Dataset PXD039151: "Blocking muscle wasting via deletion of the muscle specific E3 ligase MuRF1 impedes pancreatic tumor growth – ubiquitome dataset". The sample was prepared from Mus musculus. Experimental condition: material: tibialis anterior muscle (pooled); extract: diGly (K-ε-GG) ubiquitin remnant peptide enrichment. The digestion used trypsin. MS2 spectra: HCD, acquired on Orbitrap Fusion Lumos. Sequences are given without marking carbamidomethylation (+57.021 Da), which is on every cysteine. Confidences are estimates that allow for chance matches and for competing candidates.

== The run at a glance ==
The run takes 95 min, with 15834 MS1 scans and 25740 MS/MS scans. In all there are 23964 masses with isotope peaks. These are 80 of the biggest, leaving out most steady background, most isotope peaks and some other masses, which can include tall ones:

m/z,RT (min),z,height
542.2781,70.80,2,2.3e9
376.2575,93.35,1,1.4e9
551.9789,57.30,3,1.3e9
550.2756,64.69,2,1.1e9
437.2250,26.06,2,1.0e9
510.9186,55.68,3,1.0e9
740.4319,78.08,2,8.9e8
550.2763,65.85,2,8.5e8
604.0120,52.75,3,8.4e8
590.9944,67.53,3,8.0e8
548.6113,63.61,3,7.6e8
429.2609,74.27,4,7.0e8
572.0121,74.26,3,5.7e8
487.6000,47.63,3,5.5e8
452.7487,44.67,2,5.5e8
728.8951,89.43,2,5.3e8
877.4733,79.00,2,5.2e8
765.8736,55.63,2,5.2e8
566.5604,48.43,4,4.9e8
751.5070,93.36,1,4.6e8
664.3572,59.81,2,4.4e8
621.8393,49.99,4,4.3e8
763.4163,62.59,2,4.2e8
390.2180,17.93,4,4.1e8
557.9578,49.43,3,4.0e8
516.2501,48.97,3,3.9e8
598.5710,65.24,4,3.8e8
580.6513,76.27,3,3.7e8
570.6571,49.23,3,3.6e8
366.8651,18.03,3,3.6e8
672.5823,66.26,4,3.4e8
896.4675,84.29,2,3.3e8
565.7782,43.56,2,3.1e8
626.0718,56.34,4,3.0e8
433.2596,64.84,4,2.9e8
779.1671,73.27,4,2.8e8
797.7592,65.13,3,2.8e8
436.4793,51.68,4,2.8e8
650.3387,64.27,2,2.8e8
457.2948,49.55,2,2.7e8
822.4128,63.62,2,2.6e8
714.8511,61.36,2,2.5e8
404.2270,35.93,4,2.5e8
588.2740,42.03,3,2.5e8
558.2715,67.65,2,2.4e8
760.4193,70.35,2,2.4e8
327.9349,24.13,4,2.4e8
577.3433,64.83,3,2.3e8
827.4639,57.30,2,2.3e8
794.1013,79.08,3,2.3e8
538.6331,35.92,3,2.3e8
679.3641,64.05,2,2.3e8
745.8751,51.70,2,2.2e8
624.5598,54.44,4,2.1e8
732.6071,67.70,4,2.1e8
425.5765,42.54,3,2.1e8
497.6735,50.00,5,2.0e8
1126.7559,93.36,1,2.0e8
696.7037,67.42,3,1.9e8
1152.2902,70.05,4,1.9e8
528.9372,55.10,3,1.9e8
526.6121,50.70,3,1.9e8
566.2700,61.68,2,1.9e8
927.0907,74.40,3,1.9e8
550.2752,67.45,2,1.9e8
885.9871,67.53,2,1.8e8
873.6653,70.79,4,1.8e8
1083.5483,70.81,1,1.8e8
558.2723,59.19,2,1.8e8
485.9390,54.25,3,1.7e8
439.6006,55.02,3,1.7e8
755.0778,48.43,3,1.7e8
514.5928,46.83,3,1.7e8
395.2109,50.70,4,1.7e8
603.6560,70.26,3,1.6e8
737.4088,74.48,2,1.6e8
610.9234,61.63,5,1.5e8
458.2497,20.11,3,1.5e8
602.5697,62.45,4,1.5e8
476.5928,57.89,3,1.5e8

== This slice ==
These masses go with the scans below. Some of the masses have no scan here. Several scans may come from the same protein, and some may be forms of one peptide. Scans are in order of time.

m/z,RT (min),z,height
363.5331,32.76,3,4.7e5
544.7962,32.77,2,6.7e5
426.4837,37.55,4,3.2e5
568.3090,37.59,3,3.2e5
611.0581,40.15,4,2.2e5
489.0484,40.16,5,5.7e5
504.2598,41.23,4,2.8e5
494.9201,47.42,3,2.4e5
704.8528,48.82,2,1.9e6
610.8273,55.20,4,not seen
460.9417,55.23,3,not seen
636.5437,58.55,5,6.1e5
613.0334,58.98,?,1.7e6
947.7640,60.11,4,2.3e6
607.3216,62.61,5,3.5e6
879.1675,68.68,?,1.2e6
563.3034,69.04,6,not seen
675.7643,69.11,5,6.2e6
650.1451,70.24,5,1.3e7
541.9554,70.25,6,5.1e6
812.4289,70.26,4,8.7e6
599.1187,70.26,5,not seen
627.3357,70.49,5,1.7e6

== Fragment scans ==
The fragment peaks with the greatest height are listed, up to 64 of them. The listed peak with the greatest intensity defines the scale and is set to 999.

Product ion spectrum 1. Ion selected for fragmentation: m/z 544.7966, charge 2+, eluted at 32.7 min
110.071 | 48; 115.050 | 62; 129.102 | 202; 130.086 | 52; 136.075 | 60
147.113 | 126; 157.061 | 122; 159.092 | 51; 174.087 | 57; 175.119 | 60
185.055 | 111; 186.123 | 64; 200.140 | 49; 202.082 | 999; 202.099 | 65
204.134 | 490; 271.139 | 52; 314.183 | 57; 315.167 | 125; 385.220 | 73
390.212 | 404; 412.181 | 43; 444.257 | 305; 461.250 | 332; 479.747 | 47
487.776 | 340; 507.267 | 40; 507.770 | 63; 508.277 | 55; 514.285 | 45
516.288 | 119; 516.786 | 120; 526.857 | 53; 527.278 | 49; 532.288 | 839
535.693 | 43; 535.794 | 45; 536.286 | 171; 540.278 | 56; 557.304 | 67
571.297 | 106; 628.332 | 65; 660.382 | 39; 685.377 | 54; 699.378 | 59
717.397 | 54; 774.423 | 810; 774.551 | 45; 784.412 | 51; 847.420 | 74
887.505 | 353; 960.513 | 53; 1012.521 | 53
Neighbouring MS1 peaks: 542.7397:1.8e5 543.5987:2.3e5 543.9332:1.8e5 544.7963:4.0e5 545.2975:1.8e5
Best hit: SNIK(gg)AAWGK (confidence 99%)
Marked peaks: 129.102 = y1-H2O, 130.086 = y1-NH3, 147.113 = y1, 159.092 = imm. W, 174.087 = a2, 185.055 = b2-NH3, 186.123 = y2-H2O, 202.082 = b2, 204.134 = y2, 314.183 = K(gg)A internal, 315.167 = b3, 385.220 = K(gg)AA internal, 390.212 = y3, 444.257 = y7++, 461.250 = y4, 532.288 = y5, 535.794 = precursor-H2O++, 536.286 = precursor-NH3++, 540.278 = b4-NH3, 557.304 = b4, 571.297 = K(gg)AAW internal, 628.332 = b5, 699.378 = b6, 774.423 = y6, 887.505 = y7

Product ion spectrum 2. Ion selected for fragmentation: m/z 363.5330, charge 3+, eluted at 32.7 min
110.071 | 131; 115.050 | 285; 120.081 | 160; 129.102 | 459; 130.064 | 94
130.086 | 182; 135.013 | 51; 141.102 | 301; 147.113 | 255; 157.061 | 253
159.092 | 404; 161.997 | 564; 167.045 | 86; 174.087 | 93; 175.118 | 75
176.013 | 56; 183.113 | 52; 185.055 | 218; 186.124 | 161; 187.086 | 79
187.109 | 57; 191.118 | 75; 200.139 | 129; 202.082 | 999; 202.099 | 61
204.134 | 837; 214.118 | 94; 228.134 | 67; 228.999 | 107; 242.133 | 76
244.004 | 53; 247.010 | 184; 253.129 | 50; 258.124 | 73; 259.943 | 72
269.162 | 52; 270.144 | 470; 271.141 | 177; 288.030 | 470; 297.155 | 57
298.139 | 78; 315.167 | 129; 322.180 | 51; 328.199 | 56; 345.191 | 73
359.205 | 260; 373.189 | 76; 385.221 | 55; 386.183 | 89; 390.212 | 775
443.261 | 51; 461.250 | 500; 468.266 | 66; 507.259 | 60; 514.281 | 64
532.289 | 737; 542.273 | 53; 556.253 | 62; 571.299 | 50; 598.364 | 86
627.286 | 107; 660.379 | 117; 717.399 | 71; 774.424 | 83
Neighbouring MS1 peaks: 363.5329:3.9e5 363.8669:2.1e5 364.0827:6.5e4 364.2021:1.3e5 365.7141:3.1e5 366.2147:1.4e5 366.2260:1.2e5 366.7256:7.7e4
Same neutral mass as scan 1, in a different charge state and at about the same time. Recurring here: scan 1's b2, b3, y1, y2, y3, y4, y5 and y6.
Best hit: SNIK(gg)AAWGK (confidence 99%)
Marked peaks: 129.102 = y1-H2O, 130.086 = y1-NH3, 147.113 = y1, 159.092 = imm. W, 174.087 = a2, 185.055 = b2-NH3, 186.124 = y2-H2O, 187.109 = y2-NH3, 200.139 = NI-CO internal, 202.082 = b2, 204.134 = y2, 228.134 = NI internal, 258.124 = AW internal, 297.155 = b3-H2O, 298.139 = b3-NH3, 315.167 = b3, 373.189 = y3-NH3, 385.221 = K(gg)AA internal, 386.183 = AAWG internal, 390.212 = y3, 461.250 = y4, 532.289 = y5, 571.299 = K(gg)AAW internal, 774.424 = y6

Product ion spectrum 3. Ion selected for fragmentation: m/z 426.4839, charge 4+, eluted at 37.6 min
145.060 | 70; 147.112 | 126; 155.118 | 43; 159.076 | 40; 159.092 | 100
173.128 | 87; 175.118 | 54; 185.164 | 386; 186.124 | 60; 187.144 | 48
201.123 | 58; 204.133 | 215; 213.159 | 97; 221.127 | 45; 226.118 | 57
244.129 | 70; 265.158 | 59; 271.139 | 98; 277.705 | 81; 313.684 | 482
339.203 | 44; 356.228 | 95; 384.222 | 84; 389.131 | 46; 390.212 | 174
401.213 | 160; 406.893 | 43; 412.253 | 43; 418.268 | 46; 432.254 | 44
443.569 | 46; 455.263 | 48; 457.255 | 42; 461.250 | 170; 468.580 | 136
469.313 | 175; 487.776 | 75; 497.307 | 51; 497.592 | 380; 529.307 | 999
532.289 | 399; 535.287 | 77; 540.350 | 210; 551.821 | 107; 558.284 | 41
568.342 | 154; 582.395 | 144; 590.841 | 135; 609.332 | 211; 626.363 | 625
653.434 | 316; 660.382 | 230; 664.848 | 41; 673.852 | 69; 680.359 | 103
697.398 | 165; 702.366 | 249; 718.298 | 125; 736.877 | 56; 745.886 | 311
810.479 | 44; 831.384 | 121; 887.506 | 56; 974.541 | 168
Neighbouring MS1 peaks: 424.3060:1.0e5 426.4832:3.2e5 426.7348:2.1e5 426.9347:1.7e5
Compared with scan 1, this peptide measures about 614.33 Da heavier. Recurring here: scan 1's y1, y2, y3, y4 and y5.
Best hit: VLSGEDKSNIKAAWGK (confidence 99%)
Marked peaks: 145.060 = SG internal, 147.112 = y1, 159.092 = imm. W, 173.128 = LS-CO internal, 185.164 = a2, 186.124 = y2-H2O, 201.123 = LS internal, 204.133 = y2, 213.159 = b2, 244.129 = DK internal, 339.203 = b4-H2O, 356.228 = NIK internal, 389.131 = SGED internal, 390.212 = y3, 457.255 = KAAW internal, 461.250 = y4, 468.580 = y13+++, 487.776 = y9++, 497.592 = y14+++, 532.289 = y5, 535.287 = y15+++, 551.821 = y10++, 609.332 = y11++, 660.382 = y6, 664.848 = y12-H2O++, 673.852 = y12++, 702.366 = y13++, 736.877 = y14-H2O++, 745.886 = y14++, 887.506 = y8, 974.541 = y9

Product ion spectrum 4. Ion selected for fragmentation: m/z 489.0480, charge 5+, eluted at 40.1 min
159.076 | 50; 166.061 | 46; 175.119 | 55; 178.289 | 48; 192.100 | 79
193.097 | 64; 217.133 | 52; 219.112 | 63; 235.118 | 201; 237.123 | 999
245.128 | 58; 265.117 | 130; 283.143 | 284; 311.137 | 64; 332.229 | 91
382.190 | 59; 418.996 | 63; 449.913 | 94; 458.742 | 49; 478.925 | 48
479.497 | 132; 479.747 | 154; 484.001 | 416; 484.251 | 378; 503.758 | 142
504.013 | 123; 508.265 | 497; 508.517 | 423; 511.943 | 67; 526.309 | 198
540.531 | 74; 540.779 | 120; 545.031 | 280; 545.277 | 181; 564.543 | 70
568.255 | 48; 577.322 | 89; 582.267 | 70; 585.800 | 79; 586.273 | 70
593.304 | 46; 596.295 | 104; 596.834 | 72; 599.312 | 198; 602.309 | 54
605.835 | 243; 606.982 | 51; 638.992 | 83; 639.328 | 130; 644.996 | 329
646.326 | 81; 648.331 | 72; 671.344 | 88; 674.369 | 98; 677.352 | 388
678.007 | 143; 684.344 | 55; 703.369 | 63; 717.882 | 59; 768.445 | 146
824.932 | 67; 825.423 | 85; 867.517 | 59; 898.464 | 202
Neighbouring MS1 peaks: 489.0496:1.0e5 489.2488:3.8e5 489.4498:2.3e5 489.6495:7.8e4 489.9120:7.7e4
Best hit: TYFPHFDVSHGSAQVK(gg)GHGKK (confidence 99%)
Marked peaks: 237.123 = a2, 265.117 = b2, 332.229 = y3, 382.190 = FPH internal, 449.913 = y12+++, 478.925 = y13+++, 511.943 = y14+++, 526.309 = y5, 577.322 = y10++, 596.834 = y11-H2O++, 599.312 = y16+++, 605.835 = y11++, 644.996 = y17+++, 674.369 = y12++, 677.352 = y18+++, 717.882 = y13++, 768.445 = y6, 824.932 = y15++, 867.517 = y7, 898.464 = y16++

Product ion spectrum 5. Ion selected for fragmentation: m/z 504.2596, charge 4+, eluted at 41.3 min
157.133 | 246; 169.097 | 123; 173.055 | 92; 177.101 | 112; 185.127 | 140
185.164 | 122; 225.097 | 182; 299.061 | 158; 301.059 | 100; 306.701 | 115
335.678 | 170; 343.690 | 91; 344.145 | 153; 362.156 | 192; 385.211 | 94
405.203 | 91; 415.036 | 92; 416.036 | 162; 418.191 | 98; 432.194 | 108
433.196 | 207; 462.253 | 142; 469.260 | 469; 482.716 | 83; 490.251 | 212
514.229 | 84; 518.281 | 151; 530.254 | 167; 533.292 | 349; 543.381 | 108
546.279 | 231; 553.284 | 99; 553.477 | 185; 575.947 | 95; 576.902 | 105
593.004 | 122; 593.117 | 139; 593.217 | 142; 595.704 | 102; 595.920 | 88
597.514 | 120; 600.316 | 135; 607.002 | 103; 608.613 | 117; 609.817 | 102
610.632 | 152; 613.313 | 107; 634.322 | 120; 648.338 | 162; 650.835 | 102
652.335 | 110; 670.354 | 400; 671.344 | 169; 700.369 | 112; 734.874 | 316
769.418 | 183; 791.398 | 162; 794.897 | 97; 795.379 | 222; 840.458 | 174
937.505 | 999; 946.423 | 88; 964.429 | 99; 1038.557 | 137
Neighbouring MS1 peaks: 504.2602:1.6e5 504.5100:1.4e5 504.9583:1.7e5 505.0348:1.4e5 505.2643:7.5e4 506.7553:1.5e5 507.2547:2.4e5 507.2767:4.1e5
Best hit: LASHHPADFTPAVHASLDK (confidence 99%)
Marked peaks: 157.133 = a2, 169.097 = PA internal, 185.127 = b2, 225.097 = SH internal, 335.678 = y6++, 344.145 = SHH-H2O internal, 362.156 = SHH internal, 385.211 = y7++, 433.196 = ASHH internal, 462.253 = y4, 469.260 = y9++, 490.251 = y14+++, 518.281 = a5, 530.254 = b10-H2O++, 533.292 = y5, 546.279 = b5, 610.632 = y17+++, 634.322 = y18+++, 650.835 = y12++, 652.335 = y6-H2O, 670.354 = y6, 734.874 = y14++, 769.418 = y7, 794.897 = y15-NH3++, 840.458 = y8, 937.505 = y9, 1038.557 = y10

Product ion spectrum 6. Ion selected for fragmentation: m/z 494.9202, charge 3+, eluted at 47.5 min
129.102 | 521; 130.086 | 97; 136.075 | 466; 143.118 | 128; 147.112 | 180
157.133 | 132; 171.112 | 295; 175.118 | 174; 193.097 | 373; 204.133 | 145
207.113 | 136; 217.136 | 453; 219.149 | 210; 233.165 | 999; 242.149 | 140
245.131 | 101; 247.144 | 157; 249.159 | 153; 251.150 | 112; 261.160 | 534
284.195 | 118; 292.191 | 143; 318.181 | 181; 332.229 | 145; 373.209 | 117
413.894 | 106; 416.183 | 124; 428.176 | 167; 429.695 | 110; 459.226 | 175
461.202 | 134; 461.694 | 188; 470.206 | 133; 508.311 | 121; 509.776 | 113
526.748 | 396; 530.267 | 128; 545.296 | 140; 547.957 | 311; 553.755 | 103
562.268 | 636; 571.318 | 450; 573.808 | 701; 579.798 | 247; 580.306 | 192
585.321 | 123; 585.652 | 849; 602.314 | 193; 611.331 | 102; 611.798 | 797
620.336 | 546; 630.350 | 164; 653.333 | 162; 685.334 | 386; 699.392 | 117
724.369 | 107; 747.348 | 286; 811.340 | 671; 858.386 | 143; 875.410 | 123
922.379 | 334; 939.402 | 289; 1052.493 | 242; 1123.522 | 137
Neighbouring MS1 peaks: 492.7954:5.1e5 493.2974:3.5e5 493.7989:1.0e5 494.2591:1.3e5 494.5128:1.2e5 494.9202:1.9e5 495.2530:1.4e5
Best hit: LFVALQGCM(ox)DKGK (confidence 99%)
Marked peaks: 129.102 = y1-H2O, 130.086 = y1-NH3, 147.112 = y1, 204.133 = y2, 233.165 = a2, 261.160 = b2, 284.195 = VAL internal, 318.181 = FVA internal, 332.229 = y3, 461.202 = y8-H2O++, 461.694 = y8-NH3++, 470.206 = y8++, 526.748 = y9++, 530.267 = y10-CH4SO++, 553.755 = y10-NH3++, 562.268 = y10++, 579.798 = y11-CH4SO++, 611.798 = y11++, 653.333 = y12-CH4SO++, 685.334 = y12++, 747.348 = y7-CH4SO, 811.340 = y7, 875.410 = y8-CH4SO, 922.379 = y8-NH3, 939.402 = y8, 1052.493 = y9, 1123.522 = y10

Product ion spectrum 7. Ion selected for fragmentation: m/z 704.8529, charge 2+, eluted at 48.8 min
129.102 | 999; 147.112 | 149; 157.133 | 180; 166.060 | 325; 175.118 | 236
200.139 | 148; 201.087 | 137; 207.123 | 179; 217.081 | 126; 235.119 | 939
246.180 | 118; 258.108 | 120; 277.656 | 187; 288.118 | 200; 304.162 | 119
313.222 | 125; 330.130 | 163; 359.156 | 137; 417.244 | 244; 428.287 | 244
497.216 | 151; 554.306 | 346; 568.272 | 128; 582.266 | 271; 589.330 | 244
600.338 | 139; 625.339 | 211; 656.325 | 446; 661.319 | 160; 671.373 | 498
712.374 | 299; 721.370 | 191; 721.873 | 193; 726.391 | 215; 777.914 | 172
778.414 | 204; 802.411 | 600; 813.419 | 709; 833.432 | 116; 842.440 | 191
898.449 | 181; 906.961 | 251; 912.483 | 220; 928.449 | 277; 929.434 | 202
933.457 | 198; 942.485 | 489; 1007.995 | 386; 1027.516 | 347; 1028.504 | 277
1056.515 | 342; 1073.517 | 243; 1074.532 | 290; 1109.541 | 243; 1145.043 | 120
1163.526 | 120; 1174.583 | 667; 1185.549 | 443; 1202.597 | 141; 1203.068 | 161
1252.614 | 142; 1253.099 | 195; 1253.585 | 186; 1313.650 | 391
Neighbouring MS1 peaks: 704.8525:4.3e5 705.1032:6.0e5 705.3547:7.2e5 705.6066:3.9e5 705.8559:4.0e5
Best hit: PHFDVSHGSAQVK (confidence 99%)
Marked peaks: 129.102 = y1-H2O, 147.112 = y1, 207.123 = a2, 235.119 = b2, 246.180 = y2, 497.216 = b4, 582.266 = b11++, 589.330 = y6, 656.325 = y12++, 726.391 = y7, 813.419 = y8, 912.483 = y9, 1027.516 = y10, 1163.526 = b11, 1174.583 = y11

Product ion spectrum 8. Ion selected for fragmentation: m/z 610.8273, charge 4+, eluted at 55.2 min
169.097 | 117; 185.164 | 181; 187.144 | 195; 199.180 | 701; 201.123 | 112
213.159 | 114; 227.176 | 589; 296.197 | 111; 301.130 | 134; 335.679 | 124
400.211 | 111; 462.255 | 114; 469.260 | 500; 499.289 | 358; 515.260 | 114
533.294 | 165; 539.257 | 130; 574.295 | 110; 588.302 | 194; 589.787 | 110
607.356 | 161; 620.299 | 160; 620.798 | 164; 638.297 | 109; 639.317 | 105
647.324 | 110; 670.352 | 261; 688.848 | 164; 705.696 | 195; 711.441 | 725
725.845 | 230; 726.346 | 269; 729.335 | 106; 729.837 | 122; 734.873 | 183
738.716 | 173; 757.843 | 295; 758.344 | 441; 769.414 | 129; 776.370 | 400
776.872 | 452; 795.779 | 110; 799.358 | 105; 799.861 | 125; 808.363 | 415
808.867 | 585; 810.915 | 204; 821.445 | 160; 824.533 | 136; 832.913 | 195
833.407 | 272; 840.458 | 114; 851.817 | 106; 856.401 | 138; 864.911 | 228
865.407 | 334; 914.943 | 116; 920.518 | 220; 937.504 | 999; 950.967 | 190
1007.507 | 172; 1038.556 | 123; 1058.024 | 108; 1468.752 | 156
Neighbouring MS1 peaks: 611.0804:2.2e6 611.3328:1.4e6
Compared with scan 5, this peptide measures about 426.27 Da heavier. The peaks in common include scan 5's y6, y6++, y7, y8, y9, y9++, y10 and y14++.
Best hit: LLVTLASHHPADFTPAVHASLDK (confidence 99%)
Marked peaks: 199.180 = a2, 227.176 = b2, 335.679 = y6++, 462.255 = y4, 469.260 = y9++, 533.294 = y5, 670.352 = y6, 705.696 = y20+++, 734.873 = y14++, 738.716 = y21+++, 769.414 = y7, 840.458 = y8, 937.504 = y9, 950.967 = y18++, 1007.507 = y19++, 1038.556 = y10, 1058.024 = y20++, 1468.752 = y14

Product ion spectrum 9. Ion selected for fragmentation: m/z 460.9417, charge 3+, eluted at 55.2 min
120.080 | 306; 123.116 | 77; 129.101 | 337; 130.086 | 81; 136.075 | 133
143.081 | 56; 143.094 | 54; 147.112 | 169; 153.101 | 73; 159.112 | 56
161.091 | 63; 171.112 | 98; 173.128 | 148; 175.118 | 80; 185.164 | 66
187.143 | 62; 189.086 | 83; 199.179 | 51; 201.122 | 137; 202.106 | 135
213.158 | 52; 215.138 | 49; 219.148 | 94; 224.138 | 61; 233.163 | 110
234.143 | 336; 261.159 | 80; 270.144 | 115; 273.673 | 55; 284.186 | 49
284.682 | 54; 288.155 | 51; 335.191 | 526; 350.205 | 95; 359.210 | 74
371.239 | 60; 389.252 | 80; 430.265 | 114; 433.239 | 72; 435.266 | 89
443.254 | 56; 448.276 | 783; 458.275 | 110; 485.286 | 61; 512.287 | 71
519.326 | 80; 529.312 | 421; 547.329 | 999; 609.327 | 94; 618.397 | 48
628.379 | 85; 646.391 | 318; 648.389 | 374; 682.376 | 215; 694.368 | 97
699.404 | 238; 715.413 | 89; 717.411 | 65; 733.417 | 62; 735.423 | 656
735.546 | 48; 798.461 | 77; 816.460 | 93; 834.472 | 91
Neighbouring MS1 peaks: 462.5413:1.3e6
Best hit: KFLASVSTVLTSK (confidence 50%); or KFIASVSTVLTSK (confidence 50%)
I/L variants: identical fragment masses.
Marked peaks for the first candidate: 120.080 = imm. F, 129.101 = y1-H2O, 130.086 = y1-NH3, 147.112 = y1, 161.091 = ST-CO internal, 173.128 = TV-CO internal, 185.164 = VL-CO internal, 187.143 = LT-CO internal, 189.086 = ST internal, 201.122 = TV internal, 213.158 = VL internal, 215.138 = LT internal, 233.163 = FL-CO internal, 234.143 = y2, 261.159 = FL internal, 270.144 = VST-H2O internal, 288.155 = VST internal, 335.191 = y3, 359.210 = y7-H2O++, 371.239 = b3-H2O, 389.252 = b3, 430.265 = y4-H2O, 448.276 = y4, 458.275 = b9-H2O++, 519.326 = a5, 529.312 = b5-H2O, 547.329 = b5, 618.397 = a6, 628.379 = b6-H2O, 646.391 = b6, 648.389 = y6, 715.413 = b7-H2O, 717.411 = y7-H2O, 733.417 = b7, 735.423 = y7, 816.460 = b8-H2O, 834.472 = b8

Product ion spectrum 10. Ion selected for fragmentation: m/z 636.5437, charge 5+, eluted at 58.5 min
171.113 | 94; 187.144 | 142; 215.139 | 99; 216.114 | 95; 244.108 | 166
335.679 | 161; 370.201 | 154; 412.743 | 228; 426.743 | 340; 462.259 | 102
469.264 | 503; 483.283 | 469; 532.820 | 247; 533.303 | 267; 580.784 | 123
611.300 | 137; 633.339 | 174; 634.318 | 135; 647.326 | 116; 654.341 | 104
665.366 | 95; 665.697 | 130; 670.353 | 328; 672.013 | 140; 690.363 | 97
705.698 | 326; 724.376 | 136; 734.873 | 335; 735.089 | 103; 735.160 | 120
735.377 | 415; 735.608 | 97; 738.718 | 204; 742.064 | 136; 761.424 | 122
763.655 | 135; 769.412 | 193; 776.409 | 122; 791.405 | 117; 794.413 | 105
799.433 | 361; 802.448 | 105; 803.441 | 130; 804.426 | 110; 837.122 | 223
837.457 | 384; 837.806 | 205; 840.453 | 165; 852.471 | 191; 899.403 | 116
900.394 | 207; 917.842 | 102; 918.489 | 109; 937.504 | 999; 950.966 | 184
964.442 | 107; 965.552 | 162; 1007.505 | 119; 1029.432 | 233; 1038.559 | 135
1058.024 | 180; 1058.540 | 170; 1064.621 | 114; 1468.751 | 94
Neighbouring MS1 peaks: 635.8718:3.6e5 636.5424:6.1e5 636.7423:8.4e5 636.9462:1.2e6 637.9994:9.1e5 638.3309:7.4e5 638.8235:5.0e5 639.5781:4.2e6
Against scan 8, this peptide measures about 738.40 Da heavier. Shared peaks include scan 8's y10, y14, y14++, y18++, y19++, y20++, y20+++ and y21+++.
Best hit: KLLSHCLLVTLASHHPADFTPAVHASLDK (confidence 99%)
Marked peaks: 171.113 = AV internal, 187.144 = TL-CO internal, 215.139 = TL internal, 335.679 = y6++, 370.201 = b6++, 426.743 = b7++, 462.259 = y4, 469.264 = y9++, 483.283 = b8++, 532.820 = b9++, 533.303 = y5, 634.318 = y18+++, 665.366 = b18+++, 665.697 = b18+++ isotope, 670.353 = y6, 672.013 = y19+++, 705.698 = y20+++, 734.873 = y14++, 735.377 = y14++ isotope, 738.718 = y21+++, 769.412 = y7, 776.409 = y22+++, 794.413 = y15-H2O++, 837.122 = b23+++, 837.457 = b23+++ isotope, 840.453 = y8, 852.471 = b7, 937.504 = y9, 950.966 = y18++, 965.552 = b8, 1007.505 = y19++, 1038.559 = y10, 1058.024 = y20++, 1064.621 = b9, 1468.751 = y14

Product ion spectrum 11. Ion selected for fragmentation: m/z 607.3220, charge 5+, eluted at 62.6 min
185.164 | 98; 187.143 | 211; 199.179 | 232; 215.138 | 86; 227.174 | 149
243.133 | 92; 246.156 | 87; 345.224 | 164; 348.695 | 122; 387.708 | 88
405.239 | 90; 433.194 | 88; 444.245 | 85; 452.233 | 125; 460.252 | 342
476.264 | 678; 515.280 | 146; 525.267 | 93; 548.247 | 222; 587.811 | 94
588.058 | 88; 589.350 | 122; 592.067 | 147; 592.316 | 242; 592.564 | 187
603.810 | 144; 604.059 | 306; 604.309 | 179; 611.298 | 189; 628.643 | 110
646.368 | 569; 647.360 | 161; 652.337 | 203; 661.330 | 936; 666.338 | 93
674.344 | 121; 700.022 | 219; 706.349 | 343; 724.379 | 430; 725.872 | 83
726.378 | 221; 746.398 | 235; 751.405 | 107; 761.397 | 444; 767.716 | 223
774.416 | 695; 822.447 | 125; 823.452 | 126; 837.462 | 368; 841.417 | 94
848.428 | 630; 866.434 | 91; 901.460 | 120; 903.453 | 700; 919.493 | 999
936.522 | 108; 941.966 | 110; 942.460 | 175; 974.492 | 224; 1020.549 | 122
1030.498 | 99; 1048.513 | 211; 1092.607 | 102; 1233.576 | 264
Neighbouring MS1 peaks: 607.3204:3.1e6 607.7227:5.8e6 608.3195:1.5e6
Best hit: LLSHCLLVTLASHHPADFTPAVHASLD(-h2o)K (confidence 55%); or LLSHCLLVTLASHHPADFTPAVHAS(-h2o)LDK (confidence 30%)
The fragments leave the site open.
Marked peaks for the first candidate: 199.179 = a2, 227.174 = b2, 433.194 = ASHH internal, 444.245 = y4, 460.252 = y9++, 476.264 = PAVHA internal, 515.280 = y5, 611.298 = b5, 652.337 = y6, 724.379 = b6, 725.872 = y14++, 751.405 = y7, 761.397 = b21+++, 822.447 = y8, 823.452 = y8 isotope, 837.462 = b7, 919.493 = y9, 936.522 = b8, 941.966 = y18++, 942.460 = y18++ isotope, 1020.549 = y10

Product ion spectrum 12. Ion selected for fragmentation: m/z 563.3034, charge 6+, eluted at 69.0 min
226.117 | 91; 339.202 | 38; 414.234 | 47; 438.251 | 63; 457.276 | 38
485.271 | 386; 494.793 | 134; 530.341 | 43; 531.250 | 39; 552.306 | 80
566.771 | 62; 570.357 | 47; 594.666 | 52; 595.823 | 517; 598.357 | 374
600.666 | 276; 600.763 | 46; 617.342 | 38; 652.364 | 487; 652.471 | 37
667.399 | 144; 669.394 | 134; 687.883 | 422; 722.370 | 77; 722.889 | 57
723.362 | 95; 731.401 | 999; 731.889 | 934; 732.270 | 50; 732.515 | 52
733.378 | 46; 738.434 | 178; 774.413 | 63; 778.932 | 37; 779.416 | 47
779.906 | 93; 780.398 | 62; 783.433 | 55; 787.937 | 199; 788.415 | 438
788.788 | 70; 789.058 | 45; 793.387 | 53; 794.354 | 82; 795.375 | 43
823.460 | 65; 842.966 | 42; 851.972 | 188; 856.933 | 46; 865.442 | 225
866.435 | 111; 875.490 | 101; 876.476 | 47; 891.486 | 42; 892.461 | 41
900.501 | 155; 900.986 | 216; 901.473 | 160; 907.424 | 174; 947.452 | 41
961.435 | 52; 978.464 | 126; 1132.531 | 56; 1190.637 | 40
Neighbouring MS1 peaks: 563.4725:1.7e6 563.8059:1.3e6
Best hit: KVADALANAAGHLDDLPGALSALSDLHAHK(gg)LR (confidence 99%)
Marked peaks: 226.117 = PGA internal, 339.202 = LPGA internal, 414.234 = b4, 438.251 = y6++, 457.276 = a5, 485.271 = b5, 494.793 = y7++, 530.341 = y3, 552.306 = y8++, 570.357 = a6, 595.823 = y9++, 598.357 = b6, 600.666 = y16+++, 652.364 = y10++, 667.399 = y4, 669.394 = b7, 687.883 = y11++, 722.889 = y12-NH3++, 731.401 = y12++, 738.434 = y5, 778.932 = y13-H2O++, 783.433 = b8, 787.937 = y13++, 788.415 = b16++, 823.460 = y14++, 842.966 = y15-H2O++, 851.972 = y15++, 856.933 = b18-NH3++, 865.442 = b18++, 875.490 = y6, 891.486 = y16-H2O++, 900.501 = y16++, 1190.637 = y9

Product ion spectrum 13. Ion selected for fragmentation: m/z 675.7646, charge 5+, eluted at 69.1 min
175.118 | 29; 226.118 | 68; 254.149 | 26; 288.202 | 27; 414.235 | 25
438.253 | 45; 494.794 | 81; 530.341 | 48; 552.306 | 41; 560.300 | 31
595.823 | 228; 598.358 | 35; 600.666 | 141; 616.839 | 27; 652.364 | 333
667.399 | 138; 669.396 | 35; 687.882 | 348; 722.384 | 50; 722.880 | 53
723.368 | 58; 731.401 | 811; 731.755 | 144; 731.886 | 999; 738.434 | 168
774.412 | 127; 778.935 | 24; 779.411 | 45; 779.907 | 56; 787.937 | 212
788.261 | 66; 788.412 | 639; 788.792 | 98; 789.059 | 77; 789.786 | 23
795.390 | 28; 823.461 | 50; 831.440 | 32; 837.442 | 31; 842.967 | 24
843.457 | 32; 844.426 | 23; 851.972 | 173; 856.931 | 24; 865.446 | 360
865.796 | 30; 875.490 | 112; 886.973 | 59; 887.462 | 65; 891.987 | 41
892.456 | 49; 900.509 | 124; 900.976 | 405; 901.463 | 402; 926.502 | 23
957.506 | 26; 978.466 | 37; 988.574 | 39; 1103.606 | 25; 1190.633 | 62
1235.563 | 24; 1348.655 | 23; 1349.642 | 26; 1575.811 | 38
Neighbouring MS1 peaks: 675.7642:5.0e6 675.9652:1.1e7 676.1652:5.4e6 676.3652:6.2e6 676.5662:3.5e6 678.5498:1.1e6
The same neutral mass as scan 12, at another charge and at about the same time. Recurring here: that scan's y10++, y11++, y12++, y13++, y14++, y15++, y16++ and y16+++.
Best hit: KVADALANAAGHLDDLPGALSALSDLHAHK(gg)LR (confidence 99%)
Marked peaks: 175.118 = y1, 226.118 = PGA internal, 288.202 = y2, 414.235 = b4, 438.253 = y6++, 494.794 = y7++, 530.341 = y3, 552.306 = y8++, 560.300 = b12++, 595.823 = y9++, 598.358 = b6, 600.666 = y16+++, 616.839 = b13++, 652.364 = y10++, 667.399 = y4, 669.396 = b7, 687.882 = y11++, 722.384 = y12-H2O++, 722.880 = y12-NH3++, 731.401 = y12++, 738.434 = y5, 778.935 = y13-H2O++, 779.411 = b16-H2O++, 779.907 = b16-NH3++, 787.937 = y13++, 788.412 = b16++, 823.461 = y14++, 837.442 = b9-NH3, 842.967 = y15-H2O++, 843.457 = y15-NH3++, 851.972 = y15++, 856.931 = b18-NH3++, 865.446 = b18++, 875.490 = y6, 891.987 = y16-NH3++, 892.456 = b19-NH3++, 900.509 = y16++, 900.976 = b19++, 957.506 = b20++, 988.574 = y7, 1103.606 = y8, 1190.633 = y9, 1575.811 = b16

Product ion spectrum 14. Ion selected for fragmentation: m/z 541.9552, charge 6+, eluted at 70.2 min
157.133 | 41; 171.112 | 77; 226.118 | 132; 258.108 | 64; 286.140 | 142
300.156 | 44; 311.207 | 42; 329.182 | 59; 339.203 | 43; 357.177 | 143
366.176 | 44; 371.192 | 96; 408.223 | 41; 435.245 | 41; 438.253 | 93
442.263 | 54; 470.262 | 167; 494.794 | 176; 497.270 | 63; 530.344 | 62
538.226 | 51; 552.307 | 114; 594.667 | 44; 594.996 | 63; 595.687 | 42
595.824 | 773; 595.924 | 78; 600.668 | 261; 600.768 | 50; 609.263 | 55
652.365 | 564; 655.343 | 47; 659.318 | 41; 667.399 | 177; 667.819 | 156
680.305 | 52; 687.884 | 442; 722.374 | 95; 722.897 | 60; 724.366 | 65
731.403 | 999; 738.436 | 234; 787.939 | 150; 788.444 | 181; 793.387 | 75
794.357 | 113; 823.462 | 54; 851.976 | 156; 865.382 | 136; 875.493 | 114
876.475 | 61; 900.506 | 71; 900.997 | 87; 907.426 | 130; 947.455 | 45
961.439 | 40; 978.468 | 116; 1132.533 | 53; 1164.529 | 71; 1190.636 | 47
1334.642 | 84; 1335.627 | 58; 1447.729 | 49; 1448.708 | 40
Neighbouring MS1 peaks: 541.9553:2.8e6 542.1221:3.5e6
Relative to scan 12, the neutral mass is about 128.09 Da lighter. Shared peaks include scan 12's y10++, y11++, y12++, y13++, y14++, y15++, y16++ and y16+++. Shifted by that mass, divided by the ion's charge: that scan's b4 to 286.140 (b3 here), b5 to 357.177 (b4 here), b6 to 470.262 (b5 here), b8 to 655.343 (b7 here), b16++ to 724.366 (b15++ here).
Best hit: VADALANAAGHLDDLPGALSALSDLHAHK(gg)LR (confidence 99%)
Marked peaks: 171.112 = b2, 226.118 = PGA internal, 258.108 = ADA internal, 286.140 = b3, 300.156 = DAL internal, 329.182 = a4, 339.203 = LPGA internal, 357.177 = b4, 366.176 = HLD internal, 371.192 = ADAL internal, 435.245 = y10+++, 438.253 = y6++, 442.263 = a5, 470.262 = b5, 494.794 = y7++, 497.270 = PGALSA internal, 530.344 = y3, 552.307 = y8++, 595.824 = y9++, 600.668 = y16+++, 652.365 = y10++, 655.343 = b7, 659.318 = b14-NH3++, 667.399 = y4, 667.819 = b14++, 687.884 = y11++, 722.897 = y12-NH3++, 724.366 = b15++, 731.403 = y12++, 738.436 = y5, 787.939 = y13++, 788.444 = y13++ isotope, 823.462 = y14++, 851.976 = y15++, 875.493 = y6, 900.506 = y16++, 1190.636 = y9, 1334.642 = b14, 1447.729 = b15

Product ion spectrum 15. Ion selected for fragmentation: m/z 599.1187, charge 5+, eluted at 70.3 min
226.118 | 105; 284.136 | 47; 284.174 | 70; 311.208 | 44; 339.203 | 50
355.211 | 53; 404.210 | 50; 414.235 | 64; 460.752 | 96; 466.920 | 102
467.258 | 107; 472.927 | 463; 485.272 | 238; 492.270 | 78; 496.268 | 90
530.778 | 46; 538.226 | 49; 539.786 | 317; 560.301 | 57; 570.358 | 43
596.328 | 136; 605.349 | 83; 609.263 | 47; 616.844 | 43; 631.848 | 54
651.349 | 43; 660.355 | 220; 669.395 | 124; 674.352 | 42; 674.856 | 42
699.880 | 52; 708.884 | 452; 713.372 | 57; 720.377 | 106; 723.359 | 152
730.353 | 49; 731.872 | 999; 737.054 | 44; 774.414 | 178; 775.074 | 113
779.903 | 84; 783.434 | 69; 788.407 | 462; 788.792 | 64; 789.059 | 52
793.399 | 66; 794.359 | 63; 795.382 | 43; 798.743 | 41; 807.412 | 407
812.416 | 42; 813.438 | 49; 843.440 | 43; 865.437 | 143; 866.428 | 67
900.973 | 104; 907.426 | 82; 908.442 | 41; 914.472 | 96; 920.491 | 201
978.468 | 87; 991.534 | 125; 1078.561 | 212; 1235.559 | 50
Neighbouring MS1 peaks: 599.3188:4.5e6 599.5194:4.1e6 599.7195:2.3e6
Compared with scan 12, the neutral mass is about 383.22 Da lighter. The peaks in common include that scan's b4, b5, b7, b8, b16++ and b18++. Shifted by that mass, divided by the ion's charge: scan 12's y4 to 284.174 (y2 here), y5 to 355.211 (y3 here), y6 to 492.270 (y4 here), y9 to 807.412 (y7 here), y9++ to 404.210 (y7++ here).
Best hit: KVADALANAAGHLDDLPGALSALSDLHAHK (confidence 99%)
Marked peaks: 226.118 = PGA internal, 284.174 = y2, 339.203 = LPGA internal, 355.211 = y3, 404.210 = y7++, 414.235 = b4, 460.752 = y8++, 467.258 = b5-H2O, 472.927 = y14+++, 485.272 = b5, 492.270 = y4, 496.268 = y9++, 530.778 = y10-H2O++, 539.786 = y10++, 560.301 = b12++, 596.328 = y11++, 605.349 = y5, 616.844 = b13++, 631.848 = y12++, 651.349 = y13-H2O++, 660.355 = y13++, 669.395 = b7, 674.352 = b14++, 674.856 = b14++ isotope, 699.880 = y14-H2O++, 708.884 = y14++, 713.372 = y21+++, 720.377 = y6, 723.359 = b15-NH3++, 731.872 = b15++, 737.054 = y22+++, 775.074 = y23+++, 779.903 = b16-NH3++, 783.434 = b8, 788.407 = b16++, 798.743 = y24+++, 807.412 = y7, 865.437 = b18++, 900.973 = b19++, 920.491 = y8, 991.534 = y9, 1078.561 = y10

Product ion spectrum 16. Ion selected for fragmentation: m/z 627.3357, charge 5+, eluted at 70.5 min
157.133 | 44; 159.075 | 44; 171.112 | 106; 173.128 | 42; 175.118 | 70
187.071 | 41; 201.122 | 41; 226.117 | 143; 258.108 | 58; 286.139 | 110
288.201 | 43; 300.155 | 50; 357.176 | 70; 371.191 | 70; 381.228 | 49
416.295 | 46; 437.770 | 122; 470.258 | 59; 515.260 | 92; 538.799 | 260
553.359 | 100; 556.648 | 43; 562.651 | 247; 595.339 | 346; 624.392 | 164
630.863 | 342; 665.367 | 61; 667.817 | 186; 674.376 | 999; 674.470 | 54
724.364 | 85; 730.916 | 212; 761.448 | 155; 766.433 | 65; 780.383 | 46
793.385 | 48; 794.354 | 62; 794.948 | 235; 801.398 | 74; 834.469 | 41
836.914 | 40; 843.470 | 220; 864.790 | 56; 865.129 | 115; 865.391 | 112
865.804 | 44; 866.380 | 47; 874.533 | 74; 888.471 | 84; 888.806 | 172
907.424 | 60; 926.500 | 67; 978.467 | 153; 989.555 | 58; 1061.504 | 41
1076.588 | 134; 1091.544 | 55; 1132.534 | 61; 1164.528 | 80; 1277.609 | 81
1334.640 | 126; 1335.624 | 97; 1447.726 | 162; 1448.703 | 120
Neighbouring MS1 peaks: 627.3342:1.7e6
Compared with scan 14, the neutral mass is about 114.05 Da lighter. Shared peaks include that scan's b2, b3, b4, b5, b14, b14++, b15 and b15++. Shifted by that mass, divided by the ion's charge: that scan's y3 to 416.295, y4 to 553.359, y5 to 624.392, y6 to 761.448, y6++ to 381.228.
Best hit: VADALANAAGHLDDLPGALSALSDLHAHKLR (confidence 99%)
Marked peaks: 159.075 = SA internal, 171.112 = b2, 173.128 = LS-CO internal, 175.118 = y1, 187.071 = AD internal, 201.122 = LS internal, 226.117 = PGA internal, 258.108 = ADA internal, 286.139 = b3, 288.201 = y2, 300.155 = DAL internal, 357.176 = b4, 371.191 = ADAL internal, 381.228 = y6++, 416.295 = y3, 437.770 = y7++, 470.258 = b5, 538.799 = y9++, 553.359 = y4, 562.651 = y16+++, 595.339 = y10++, 624.392 = y5, 630.863 = y11++, 665.367 = y12-H2O++, 667.817 = b14++, 674.376 = y12++, 724.364 = b15++, 730.916 = y13++, 761.448 = y6, 766.433 = y14++, 780.383 = b9-NH3, 794.948 = y15++, 801.398 = b17++, 834.469 = y16-H2O++, 836.914 = b18++, 843.470 = y16++, 864.790 = y25+++, 865.129 = y25+++ isotope, 874.533 = y7, 888.471 = y26+++, 888.806 = y26+++ isotope, 989.555 = y8, 1076.588 = y9, 1334.640 = b14, 1447.726 = b15

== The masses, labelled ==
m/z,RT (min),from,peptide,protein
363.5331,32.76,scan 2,SNIK(gg)AAWGK,Hba (or a close relative)
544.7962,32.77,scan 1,SNIK(gg)AAWGK,Hba (or a close relative)
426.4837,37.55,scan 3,VLSGEDKSNIKAAWGK,Hba (or a close relative)
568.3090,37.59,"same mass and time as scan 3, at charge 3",VLSGEDKSNIKAAWGK,Hba (or a close relative)
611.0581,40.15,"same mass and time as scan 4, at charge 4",TYFPHFDVSHGSAQVK(gg)GHGKK,Hba (or a close relative)
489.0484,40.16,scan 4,TYFPHFDVSHGSAQVK(gg)GHGKK,Hba (or a close relative)
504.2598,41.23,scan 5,LASHHPADFTPAVHASLDK,Hba (or a close relative)
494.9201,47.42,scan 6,LFVALQGCM(ox)DKGK,Acadvl
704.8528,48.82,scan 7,PHFDVSHGSAQVK,Hba (or a close relative)
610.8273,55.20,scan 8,LLVTLASHHPADFTPAVHASLDK,Hba (or a close relative)
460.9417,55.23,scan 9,KFLASVSTVLTSK (I or L uncertain),Hba (or a close relative)
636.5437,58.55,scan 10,KLLSHCLLVTLASHHPADFTPAVHASLDK,Hba (or a close relative)
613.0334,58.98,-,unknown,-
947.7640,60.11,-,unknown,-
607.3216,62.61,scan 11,LLSHCLLVTLASHHPADFTPAVHASLD(-h2o)K (site uncertain),Hba (or a close relative)
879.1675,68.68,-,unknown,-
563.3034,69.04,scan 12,KVADALANAAGHLDDLPGALSALSDLHAHK(gg)LR,a variant or close relative of Hba
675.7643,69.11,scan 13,KVADALANAAGHLDDLPGALSALSDLHAHK(gg)LR,a variant or close relative of Hba
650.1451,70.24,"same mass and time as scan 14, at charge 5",VADALANAAGHLDDLPGALSALSDLHAHK(gg)LR,a variant or close relative of Hba
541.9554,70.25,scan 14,VADALANAAGHLDDLPGALSALSDLHAHK(gg)LR,a variant or close relative of Hba
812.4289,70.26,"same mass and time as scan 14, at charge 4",VADALANAAGHLDDLPGALSALSDLHAHK(gg)LR,a variant or close relative of Hba
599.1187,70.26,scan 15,KVADALANAAGHLDDLPGALSALSDLHAHK,a variant or close relative of Hba
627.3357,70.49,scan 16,VADALANAAGHLDDLPGALSALSDLHAHKLR,a variant or close relative of Hba

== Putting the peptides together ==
- Scans 1, 2, 3, 4, 5, 7, 8, 9, 10, 11, 12, 13, 14, 15 and 16: 12 peptides of Hemoglobin subunit alpha (Hba, P01942) or of its close relatives.